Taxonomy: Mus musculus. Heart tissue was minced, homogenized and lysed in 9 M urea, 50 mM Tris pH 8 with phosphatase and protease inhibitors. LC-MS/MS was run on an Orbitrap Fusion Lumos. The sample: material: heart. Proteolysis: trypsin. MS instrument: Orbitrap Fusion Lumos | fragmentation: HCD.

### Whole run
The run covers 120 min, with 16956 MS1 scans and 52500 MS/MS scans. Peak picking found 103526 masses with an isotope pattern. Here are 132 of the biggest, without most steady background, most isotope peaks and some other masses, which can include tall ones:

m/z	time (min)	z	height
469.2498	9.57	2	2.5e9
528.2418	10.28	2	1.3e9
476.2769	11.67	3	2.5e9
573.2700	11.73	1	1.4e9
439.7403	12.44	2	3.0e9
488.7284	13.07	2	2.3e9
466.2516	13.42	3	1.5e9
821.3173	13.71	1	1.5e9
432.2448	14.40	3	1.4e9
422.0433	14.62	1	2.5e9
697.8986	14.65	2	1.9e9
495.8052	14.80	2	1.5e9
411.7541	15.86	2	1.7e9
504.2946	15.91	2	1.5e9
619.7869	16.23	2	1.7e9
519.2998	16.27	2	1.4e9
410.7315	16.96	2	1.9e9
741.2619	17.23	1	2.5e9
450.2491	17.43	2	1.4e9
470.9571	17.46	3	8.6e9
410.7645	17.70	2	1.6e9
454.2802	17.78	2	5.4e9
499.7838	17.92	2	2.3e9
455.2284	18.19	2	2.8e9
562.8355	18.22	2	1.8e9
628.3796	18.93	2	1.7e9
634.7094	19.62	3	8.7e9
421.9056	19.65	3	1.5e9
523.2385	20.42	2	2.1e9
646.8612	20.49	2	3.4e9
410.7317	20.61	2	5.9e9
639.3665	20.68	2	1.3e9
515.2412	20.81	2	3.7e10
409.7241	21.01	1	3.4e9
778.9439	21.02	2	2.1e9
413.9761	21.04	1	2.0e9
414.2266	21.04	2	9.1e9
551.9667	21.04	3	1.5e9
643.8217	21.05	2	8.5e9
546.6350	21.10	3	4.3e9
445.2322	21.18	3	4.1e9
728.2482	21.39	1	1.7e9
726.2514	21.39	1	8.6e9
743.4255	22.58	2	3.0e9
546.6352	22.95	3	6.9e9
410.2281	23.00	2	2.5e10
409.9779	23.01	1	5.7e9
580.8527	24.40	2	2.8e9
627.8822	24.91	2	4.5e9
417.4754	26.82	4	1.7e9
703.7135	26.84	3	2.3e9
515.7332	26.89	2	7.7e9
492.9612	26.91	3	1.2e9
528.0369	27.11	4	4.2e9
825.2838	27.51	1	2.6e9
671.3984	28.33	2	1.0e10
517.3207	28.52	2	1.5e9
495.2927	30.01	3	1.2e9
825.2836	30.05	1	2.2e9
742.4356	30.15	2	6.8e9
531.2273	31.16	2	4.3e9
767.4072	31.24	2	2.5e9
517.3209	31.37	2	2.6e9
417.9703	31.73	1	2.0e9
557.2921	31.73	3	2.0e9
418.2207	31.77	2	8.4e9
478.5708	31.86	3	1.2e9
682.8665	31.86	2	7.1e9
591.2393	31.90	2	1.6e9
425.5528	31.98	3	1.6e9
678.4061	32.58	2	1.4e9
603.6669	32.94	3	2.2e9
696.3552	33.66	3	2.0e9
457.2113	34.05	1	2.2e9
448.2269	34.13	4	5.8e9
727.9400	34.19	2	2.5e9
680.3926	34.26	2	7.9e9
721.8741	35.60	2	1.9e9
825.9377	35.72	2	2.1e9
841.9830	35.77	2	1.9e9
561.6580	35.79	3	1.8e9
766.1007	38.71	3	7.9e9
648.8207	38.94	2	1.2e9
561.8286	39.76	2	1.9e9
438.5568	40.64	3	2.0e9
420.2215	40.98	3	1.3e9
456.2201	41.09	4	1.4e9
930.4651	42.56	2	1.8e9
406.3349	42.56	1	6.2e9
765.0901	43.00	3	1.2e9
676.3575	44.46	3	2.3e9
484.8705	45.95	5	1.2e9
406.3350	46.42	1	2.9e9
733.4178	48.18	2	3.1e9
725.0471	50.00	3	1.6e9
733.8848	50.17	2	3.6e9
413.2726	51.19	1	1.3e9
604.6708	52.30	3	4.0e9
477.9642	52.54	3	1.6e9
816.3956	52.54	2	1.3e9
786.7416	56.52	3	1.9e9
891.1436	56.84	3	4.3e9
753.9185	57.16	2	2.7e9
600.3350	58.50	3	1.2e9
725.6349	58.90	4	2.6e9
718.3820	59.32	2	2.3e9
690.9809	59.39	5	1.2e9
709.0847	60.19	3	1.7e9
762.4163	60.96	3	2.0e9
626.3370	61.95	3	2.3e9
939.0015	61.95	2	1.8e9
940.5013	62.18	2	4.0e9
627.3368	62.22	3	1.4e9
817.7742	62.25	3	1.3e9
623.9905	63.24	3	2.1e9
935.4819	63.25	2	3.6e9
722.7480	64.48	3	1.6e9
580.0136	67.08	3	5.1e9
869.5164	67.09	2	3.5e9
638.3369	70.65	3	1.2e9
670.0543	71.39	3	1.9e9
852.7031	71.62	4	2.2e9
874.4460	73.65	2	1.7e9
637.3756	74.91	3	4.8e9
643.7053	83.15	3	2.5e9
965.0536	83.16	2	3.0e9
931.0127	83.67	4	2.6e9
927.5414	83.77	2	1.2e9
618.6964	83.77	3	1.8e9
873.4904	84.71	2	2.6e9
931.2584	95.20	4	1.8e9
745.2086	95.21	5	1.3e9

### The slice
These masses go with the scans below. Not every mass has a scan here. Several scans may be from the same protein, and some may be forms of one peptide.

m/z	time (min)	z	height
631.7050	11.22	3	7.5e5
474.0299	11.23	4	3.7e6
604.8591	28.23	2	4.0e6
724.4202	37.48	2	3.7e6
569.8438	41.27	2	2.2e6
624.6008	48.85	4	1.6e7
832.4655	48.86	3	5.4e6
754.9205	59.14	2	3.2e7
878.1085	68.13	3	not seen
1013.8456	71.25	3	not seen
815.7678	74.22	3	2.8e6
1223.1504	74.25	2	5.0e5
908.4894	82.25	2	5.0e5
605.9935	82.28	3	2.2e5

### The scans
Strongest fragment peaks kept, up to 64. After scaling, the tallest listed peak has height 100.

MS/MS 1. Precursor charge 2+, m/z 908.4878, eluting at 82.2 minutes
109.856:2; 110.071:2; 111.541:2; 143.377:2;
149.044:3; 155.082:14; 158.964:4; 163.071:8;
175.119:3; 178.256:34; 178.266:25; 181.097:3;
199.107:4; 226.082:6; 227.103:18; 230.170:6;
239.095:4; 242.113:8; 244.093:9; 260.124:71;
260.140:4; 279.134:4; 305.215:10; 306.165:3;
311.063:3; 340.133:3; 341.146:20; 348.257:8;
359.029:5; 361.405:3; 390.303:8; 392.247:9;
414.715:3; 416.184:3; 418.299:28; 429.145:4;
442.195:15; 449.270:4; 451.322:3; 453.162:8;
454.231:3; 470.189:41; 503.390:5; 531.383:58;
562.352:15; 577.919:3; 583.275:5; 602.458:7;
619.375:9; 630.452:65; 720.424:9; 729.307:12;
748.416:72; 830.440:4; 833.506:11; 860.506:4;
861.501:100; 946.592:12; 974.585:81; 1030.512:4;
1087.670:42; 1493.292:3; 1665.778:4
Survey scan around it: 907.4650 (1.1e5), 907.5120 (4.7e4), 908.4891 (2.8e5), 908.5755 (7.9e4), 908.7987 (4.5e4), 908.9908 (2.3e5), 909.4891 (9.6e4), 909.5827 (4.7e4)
Top hit: [TMTpro]-SGLGELILPENEPGS
Match confidence: 99%
Not ruled out: none in contention
Source protein: Fumarate hydratase, mitochondrial (Fh, P97807)
Explained peaks:
155.082,internal-PG
163.071,y2
199.107,internal-PE-CO
226.082,internal-EN-H2O
227.103,internal-PE
242.113,y3-H2O
244.093,internal-EN
260.124,y3
305.215,cleaved tag
341.146,internal-PEN
392.247,b1
449.270,b2
454.231,internal-LPEN
470.189,internal-PENE
562.352,b3
619.375,b4
720.424,a5
729.307,y7
748.416,b5
833.506,a6
861.501,b6
946.592,a7
974.585,b7
1087.670,b8

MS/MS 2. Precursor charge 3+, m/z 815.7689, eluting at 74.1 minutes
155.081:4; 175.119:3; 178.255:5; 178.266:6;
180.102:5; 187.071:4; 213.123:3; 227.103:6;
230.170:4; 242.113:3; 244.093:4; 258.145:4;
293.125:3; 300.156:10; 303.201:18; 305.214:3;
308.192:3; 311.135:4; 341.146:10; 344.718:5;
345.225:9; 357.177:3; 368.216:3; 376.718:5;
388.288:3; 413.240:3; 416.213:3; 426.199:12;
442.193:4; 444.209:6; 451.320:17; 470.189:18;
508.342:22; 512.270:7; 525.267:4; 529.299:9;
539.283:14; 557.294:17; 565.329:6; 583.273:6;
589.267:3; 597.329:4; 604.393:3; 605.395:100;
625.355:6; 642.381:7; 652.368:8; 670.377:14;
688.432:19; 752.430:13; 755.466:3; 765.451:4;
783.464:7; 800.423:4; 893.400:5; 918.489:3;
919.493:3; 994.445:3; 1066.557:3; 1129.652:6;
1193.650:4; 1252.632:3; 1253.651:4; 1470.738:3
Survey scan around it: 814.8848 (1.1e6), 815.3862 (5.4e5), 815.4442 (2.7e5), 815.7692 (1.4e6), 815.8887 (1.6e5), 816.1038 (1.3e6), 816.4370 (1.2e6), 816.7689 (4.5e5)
Top hit: SGLGELILPENEPGSSIM[Oxidation]PGK[TMTpro]
Match confidence: 99%
Not ruled out: none in contention
Source protein: Fumarate hydratase, mitochondrial (Fh, P97807)
Explained peaks:
155.081,internal-PG
187.071,internal-GE
227.103,internal-PE
242.113,internal-PGS
244.093,internal-EN
258.145,b3
300.156,internal-LGE
303.201,y3++
305.214,cleaved tag
341.146,internal-PEN
344.718,y4-CH4SO++
357.177,internal-GLGE
376.718,y4++
413.240,internal-LGEL
416.213,a5
426.199,b5-H2O
444.209,b5
451.320,y1
470.189,internal-PENE
508.342,y2
529.299,a6
539.283,b6-H2O
557.294,b6
565.329,y9-CH4SO++
589.267,internal-PGSSIM[Oxidation]
597.329,y9++
605.395,y3
642.381,a7
652.368,b7-H2O
670.377,b7
688.432,y4-CH4SO
752.430,y4
755.466,a8
765.451,b8-H2O
783.464,b8
1129.652,y9-CH4SO
1193.650,y9
1252.632,b12

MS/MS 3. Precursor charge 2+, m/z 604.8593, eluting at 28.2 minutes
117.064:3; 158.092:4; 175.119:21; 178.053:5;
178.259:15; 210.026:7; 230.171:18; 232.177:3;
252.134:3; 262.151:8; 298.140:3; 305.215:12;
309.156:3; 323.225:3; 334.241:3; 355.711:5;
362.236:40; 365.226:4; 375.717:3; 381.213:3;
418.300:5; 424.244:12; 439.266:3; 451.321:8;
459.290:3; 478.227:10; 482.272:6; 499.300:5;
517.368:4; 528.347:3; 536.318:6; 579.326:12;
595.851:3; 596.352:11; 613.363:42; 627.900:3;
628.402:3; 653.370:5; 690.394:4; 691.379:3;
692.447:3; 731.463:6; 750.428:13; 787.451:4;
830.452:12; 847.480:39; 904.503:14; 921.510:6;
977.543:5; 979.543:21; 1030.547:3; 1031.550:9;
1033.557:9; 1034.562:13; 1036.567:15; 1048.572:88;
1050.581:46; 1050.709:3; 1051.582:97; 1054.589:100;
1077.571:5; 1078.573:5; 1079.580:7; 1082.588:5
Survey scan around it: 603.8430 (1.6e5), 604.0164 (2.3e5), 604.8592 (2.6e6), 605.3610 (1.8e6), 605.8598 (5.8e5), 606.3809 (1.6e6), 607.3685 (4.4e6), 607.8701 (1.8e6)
Top hit: [TMTpro]-GPPGPPGGLR
Match confidence: 99%
Not ruled out: none in contention
Source protein: Contactin-1 (Cntn1, P12960)
Explained peaks:
158.092,y1-NH3
175.119,y1
252.134,internal-PPG
305.215,cleaved tag
309.156,internal-GPPG
334.241,a1
362.236,b1
375.717,y8++
424.244,y9++
459.290,b2
482.272,y5-NH3
499.300,y5
528.347,a3
579.326,y6-NH3
595.851,prec-H2O++
596.352,y6
613.363,b4
653.370,y7
750.428,y8
830.452,y9-NH3
847.480,y9
921.510,b8

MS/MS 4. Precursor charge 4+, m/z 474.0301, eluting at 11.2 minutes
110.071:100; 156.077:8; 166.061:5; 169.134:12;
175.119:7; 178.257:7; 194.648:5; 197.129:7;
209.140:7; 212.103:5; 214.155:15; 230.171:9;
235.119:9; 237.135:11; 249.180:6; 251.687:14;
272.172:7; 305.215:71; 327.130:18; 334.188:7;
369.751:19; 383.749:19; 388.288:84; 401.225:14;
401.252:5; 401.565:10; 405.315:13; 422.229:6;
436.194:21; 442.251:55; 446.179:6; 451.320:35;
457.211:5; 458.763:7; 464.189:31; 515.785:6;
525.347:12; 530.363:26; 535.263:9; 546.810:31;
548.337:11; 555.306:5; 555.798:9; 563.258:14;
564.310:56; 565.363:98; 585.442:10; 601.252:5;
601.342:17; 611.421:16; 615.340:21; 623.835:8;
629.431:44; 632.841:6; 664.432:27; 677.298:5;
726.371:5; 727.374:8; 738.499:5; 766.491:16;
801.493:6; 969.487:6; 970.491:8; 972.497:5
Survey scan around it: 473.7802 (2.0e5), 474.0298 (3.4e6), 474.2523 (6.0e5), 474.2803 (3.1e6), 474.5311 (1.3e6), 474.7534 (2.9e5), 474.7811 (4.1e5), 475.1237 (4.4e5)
Top hit: K[TMTpro]PVHPNDHVNK[TMTpro]
Match confidence: 90%
Not ruled out: [TMTpro]-KPVHPNDHVNK[TMTpro] [5%]
Same sequence; the site is what is uncertain.
Source protein: Fumarate hydratase, mitochondrial (Fh, P97807)
Explained peaks, taking the likeliest candidate:
110.071,imm(H)
169.134,internal-PV-CO
197.129,internal-PV
209.140,internal-VH-CO
212.103,internal-PN
235.119,internal-HP
237.135,internal-VH
305.215,cleaved tag
327.130,internal-PND
334.188,internal-PVH
383.749,b4++
401.252,y4++
405.315,a1
422.229,y8+++
451.320,y1
458.763,y5++
464.189,internal-HPND
515.785,y6++
530.363,b2
546.810,b7++
548.337,y2-NH3
555.306,y7-H2O++
555.798,y7-NH3++
563.258,internal-PNDHV
564.310,y7++
565.363,y2
611.421,b3-H2O
615.340,b8++
623.835,y8-H2O++
629.431,b3
632.841,y8++
664.432,y3
677.298,internal-PNDHVN
738.499,a4
766.491,b4
801.493,y4

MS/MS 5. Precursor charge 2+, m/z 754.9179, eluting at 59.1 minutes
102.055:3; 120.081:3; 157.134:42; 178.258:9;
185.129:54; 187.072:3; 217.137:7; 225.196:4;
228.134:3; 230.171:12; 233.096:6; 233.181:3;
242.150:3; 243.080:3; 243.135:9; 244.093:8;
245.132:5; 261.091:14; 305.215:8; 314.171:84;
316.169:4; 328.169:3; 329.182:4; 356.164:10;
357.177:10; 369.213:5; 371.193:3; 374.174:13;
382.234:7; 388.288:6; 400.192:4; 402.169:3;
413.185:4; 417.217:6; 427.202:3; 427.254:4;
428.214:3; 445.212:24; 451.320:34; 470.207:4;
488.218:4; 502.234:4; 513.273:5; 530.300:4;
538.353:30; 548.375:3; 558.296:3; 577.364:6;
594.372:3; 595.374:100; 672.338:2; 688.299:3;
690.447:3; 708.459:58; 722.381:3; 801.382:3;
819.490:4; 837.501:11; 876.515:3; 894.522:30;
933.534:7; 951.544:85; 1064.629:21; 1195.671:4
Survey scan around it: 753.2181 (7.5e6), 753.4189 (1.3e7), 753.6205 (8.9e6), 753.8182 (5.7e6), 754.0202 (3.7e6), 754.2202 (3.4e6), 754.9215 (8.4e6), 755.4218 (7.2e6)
Top hit: AIEMLGGELGSK[TMTpro]
Match confidence: 99%
Not ruled out: none in contention
Source protein: Fumarate hydratase, mitochondrial (Fh, P97807)
Explained peaks:
102.055,imm(E)
157.134,a2
185.129,b2
187.072,internal-GE
217.137,internal-ML-CO
228.134,internal-LGG
233.096,internal-EM-CO
243.080,internal-EM-H2O
243.135,internal-IE
244.093,internal-GGE
245.132,internal-ML
261.091,internal-EM
305.215,cleaved tag
314.171,b3
356.164,internal-IEM-H2O
357.177,internal-LGGE
374.174,internal-IEM
417.217,a4
427.202,b4-H2O
445.212,b4
451.320,y1
530.300,a5
538.353,y2
558.296,b5
577.364,y3-H2O
595.374,y3
672.338,b7
690.447,y4-H2O
708.459,y4
801.382,b8
819.490,y5-H2O
837.501,y5
876.515,y6-H2O
894.522,y6
933.534,y7-H2O
951.544,y7
1064.629,y8
1195.671,y9

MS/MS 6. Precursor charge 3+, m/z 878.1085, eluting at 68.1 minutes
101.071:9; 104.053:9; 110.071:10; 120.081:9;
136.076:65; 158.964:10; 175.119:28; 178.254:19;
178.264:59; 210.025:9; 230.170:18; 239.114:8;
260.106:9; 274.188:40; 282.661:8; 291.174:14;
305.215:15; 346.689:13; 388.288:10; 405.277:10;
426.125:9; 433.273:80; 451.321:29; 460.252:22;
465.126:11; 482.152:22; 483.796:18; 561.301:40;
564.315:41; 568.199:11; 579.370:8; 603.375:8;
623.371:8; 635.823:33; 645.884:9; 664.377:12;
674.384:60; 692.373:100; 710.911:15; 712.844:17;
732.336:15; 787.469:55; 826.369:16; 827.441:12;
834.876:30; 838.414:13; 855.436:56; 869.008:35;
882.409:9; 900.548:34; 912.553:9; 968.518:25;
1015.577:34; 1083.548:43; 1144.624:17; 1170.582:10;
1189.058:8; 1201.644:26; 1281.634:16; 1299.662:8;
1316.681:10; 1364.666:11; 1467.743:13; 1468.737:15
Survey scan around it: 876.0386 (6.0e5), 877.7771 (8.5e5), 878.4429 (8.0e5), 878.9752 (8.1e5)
Top hit: [TMTpro]-QMQYLDSM[Oxidation]NGEDLLLTGEVR
Match confidence: 90%
Not ruled out: none in contention
Source protein: Ubiquinol-cytochrome c reductase complex assembly factor 1 (Uqcc1, Q9CWU6)
Explained peaks:
101.071,imm(Q)
104.053,imm(M)
136.076,imm(Y)
175.119,y1
260.106,internal-MQ
274.188,y2
305.215,cleaved tag
405.277,a1
433.273,b1
460.252,y4
561.301,y5
564.315,b2
664.377,a3
674.384,y6
692.373,b3
787.469,y7
827.441,a4
838.414,b4-NH3
855.436,b4
900.548,y8
968.518,b5
1015.577,y9
1083.548,b6
1144.624,y10
1170.582,b7
1201.644,y11

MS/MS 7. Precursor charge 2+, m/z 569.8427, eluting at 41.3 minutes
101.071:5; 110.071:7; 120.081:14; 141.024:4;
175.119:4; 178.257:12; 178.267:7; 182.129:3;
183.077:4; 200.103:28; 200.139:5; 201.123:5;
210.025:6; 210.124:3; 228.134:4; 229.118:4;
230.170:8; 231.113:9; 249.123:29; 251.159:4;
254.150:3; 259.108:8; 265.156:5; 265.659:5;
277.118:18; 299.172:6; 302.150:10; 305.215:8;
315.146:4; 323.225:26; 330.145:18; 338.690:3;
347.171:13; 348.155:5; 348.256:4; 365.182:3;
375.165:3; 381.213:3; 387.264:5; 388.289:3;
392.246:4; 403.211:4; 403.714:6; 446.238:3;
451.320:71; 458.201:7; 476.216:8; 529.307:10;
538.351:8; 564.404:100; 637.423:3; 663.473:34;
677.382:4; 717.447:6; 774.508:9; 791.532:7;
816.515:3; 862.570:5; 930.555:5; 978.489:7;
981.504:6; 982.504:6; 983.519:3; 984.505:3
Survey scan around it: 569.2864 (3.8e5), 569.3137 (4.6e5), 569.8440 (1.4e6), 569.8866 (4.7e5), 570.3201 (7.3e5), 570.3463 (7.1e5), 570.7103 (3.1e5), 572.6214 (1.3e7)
Top hit: EFAQVIK[TMTpro]
Match confidence: 99%
Not ruled out: none in contention
Source protein: Fumarate hydratase, mitochondrial (Fh, P97807)
Explained peaks:
101.071,imm(Q)
120.081,imm(F)
200.103,internal-AQ
200.139,internal-QV-CO
228.134,internal-QV
249.123,a2
259.108,b2-H2O
277.118,b2
299.172,internal-AQV
305.215,cleaved tag
330.145,b3-H2O
347.171,internal-FAQ
348.155,b3
446.238,internal-FAQV
451.320,y1
458.201,b4-H2O
476.216,b4
564.404,y2
663.473,y3
774.508,y4-NH3
791.532,y4
862.570,y5

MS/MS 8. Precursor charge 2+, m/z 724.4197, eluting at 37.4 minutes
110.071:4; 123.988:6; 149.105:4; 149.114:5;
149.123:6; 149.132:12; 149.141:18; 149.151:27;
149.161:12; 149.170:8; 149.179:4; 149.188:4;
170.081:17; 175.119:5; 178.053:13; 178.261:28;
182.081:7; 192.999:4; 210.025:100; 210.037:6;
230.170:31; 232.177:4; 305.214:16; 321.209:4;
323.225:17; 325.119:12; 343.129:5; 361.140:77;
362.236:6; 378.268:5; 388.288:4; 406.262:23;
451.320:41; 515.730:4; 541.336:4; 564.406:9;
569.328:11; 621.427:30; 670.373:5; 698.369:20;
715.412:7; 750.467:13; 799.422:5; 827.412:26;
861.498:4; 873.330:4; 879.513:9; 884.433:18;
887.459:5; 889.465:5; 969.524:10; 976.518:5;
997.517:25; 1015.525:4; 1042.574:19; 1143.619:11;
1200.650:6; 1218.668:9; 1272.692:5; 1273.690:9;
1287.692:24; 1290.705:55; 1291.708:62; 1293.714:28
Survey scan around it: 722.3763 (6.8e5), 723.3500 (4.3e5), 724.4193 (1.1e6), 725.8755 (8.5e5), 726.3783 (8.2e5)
Top hit: [TMTpro]-TYEEGLK[TMTpro]
Match confidence: 99%
Not ruled out: none in contention
Source protein: Stress-induced-phosphoprotein 1 (Stip1, Q60864)
Explained peaks:
305.214,cleaved tag
378.268,a1
406.262,b1
451.320,y1
541.336,a2
564.406,y2
569.328,b2
621.427,y3
670.373,a3
698.369,b3
715.412,prec-H2O++
750.467,y4
799.422,a4
827.412,b4
861.498,y5-H2O
879.513,y5
884.433,b5
969.524,a6
997.517,b6
1042.574,y6

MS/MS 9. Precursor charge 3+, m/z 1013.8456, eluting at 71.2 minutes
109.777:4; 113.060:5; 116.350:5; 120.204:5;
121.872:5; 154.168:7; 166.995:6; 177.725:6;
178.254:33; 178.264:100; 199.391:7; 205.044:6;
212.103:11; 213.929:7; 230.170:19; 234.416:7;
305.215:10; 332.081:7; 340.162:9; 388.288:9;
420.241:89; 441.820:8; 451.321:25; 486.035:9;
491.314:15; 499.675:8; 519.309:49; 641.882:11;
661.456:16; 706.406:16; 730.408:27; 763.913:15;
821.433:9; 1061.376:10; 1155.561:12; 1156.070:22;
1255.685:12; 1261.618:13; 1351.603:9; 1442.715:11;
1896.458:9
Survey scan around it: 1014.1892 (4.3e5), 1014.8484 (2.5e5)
Top hit: [TMTpro]-DVPNPNQVDDDDEGFRFNPLK[TMTpro]
Match confidence: 90%
Not ruled out: none in contention
Source protein: Nuclear cap-binding protein subunit 1 (Ncbp1, Q3UYV9)
Explained peaks:
212.103,internal-PN
305.215,cleaved tag
340.162,internal-PNQ
420.241,b1
451.321,y1
491.314,a2
519.309,b2
641.882,y8++
661.456,y3
706.406,y9++
730.408,b4
763.913,y10++
821.433,y11++
1155.561,y17++
1156.070,y17++ isotope

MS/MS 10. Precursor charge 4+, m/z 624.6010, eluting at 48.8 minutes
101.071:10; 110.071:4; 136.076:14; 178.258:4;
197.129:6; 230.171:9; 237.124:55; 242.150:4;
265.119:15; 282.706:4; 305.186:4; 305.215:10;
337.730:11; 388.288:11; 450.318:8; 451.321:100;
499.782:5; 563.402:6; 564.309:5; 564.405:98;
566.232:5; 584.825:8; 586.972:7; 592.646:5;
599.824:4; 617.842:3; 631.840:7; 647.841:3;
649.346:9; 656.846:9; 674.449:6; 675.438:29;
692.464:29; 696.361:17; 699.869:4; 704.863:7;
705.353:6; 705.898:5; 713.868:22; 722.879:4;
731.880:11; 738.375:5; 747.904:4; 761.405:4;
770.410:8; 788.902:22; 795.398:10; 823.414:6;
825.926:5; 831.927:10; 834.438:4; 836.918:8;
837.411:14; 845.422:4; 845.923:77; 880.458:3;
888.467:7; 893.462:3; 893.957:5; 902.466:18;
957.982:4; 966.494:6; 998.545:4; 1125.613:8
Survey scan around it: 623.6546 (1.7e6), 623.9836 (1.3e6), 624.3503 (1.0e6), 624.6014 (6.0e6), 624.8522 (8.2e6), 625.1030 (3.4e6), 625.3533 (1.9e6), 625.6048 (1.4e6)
Top hit: TYEEGLK[TMTpro]HEANNLQLK[TMTpro]
Match confidence: 99%
Not ruled out: none in contention
Source protein: Stress-induced-phosphoprotein 1 (Stip1, Q60864)
Explained peaks:
101.071,imm(Q)
110.071,imm(H)
136.076,imm(Y)
237.124,a2
242.150,internal-LQ
265.119,b2
282.706,y2++
305.215,cleaved tag
451.321,y1
564.405,y2
631.840,b8++
674.449,y3-H2O
675.438,y3-NH3
692.464,y3
696.361,b9++
722.879,b10-H2O++
731.880,b10++
788.902,b11++
836.918,b12-H2O++
837.411,b12-NH3++
845.923,b12++
893.462,b13-H2O++
893.957,b13-NH3++
902.466,b13++
957.982,b14-NH3++
966.494,b14++
1125.613,b7

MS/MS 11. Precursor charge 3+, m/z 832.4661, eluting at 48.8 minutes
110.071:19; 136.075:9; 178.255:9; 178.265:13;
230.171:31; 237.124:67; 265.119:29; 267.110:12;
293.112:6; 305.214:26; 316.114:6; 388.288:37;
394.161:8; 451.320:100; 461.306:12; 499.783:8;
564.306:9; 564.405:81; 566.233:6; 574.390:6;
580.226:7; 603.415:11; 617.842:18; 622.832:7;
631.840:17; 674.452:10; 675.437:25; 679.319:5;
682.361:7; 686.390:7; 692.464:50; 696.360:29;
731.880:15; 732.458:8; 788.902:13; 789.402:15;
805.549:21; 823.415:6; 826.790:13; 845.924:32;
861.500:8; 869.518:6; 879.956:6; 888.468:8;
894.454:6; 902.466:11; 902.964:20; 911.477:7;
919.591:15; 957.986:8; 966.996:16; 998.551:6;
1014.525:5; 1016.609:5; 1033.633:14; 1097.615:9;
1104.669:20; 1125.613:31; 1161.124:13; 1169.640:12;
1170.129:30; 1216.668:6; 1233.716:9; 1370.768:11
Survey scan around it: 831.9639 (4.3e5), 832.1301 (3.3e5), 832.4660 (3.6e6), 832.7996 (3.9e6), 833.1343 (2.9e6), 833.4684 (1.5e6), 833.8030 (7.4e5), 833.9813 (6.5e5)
The same neutral mass as scan 10, at another charge and at about the same time. Recurring here: scan 10's b9++, b10++, b11++, b12++, b13++, y1, y2 and y3.
Top hit: TYEEGLK[TMTpro]HEANNLQLK[TMTpro]
Match confidence: 99%
Not ruled out: none in contention
Source protein: Stress-induced-phosphoprotein 1 (Stip1, Q60864)
Explained peaks:
110.071,imm(H)
136.075,imm(Y)
237.124,a2
265.119,b2
267.110,internal-HE
293.112,internal-YE
305.214,cleaved tag
316.114,internal-EEG
394.161,b3
451.320,y1
564.405,y2
580.226,b5
603.415,internal-GLK[TMTpro]
622.832,b8-H2O++
631.840,b8++
674.452,y3-H2O
675.437,y3-NH3
692.464,y3
696.360,b9++
731.880,b10++
732.458,internal-EGLK[TMTpro]
788.902,b11++
789.402,b11++ isotope
805.549,y4
826.790,prec-NH3+++
845.924,b12++
902.466,b13++
902.964,b13++ isotope
919.591,y5
957.986,b14-NH3++
1014.525,b15-NH3++
1016.609,y6-NH3
1033.633,y6
1097.615,a7
1104.669,y7
1125.613,b7
1233.716,y8
1370.768,y9

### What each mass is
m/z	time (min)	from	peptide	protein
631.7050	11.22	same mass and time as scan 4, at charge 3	K[TMTpro]PVHPNDHVNK[TMTpro] (site uncertain)	Fh
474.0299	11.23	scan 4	K[TMTpro]PVHPNDHVNK[TMTpro] (site uncertain)	Fh
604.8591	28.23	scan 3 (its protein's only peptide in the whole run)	[TMTpro]-GPPGPPGGLR	Cntn1 (rests on one peptide)
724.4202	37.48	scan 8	[TMTpro]-TYEEGLK[TMTpro]	Stip1
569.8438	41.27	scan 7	EFAQVIK[TMTpro]	Fh
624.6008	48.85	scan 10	TYEEGLK[TMTpro]HEANNLQLK[TMTpro]	Stip1
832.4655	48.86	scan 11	TYEEGLK[TMTpro]HEANNLQLK[TMTpro]	Stip1
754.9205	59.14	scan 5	AIEMLGGELGSK[TMTpro]	Fh
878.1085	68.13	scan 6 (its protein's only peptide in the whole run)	[TMTpro]-QMQYLDSM[Oxidation]NGEDLLLTGEVR	Uqcc1 (rests on one peptide)
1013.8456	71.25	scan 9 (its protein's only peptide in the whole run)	[TMTpro]-DVPNPNQVDDDDEGFRFNPLK[TMTpro]	Ncbp1 (rests on one peptide)
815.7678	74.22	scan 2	SGLGELILPENEPGSSIM[Oxidation]PGK[TMTpro]	Fh
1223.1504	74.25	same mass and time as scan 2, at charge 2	SGLGELILPENEPGSSIM[Oxidation]PGK[TMTpro]	Fh
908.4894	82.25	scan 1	[TMTpro]-SGLGELILPENEPGS	Fh
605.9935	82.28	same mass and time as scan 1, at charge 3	[TMTpro]-SGLGELILPENEPGS	Fh

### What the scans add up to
- Scans 1, 2, 4, 5 and 7: 5 peptides of Fumarate hydratase, mitochondrial (Fh, P97807). These scans cover residues 158-180, 221-227 and 348-368 of its 507 residues.
- Scans 8, 10 and 11: 2 peptides of Stress-induced-phosphoprotein 1 (Stip1, Q60864). These scans cover residues 94-109 of its 543 residues.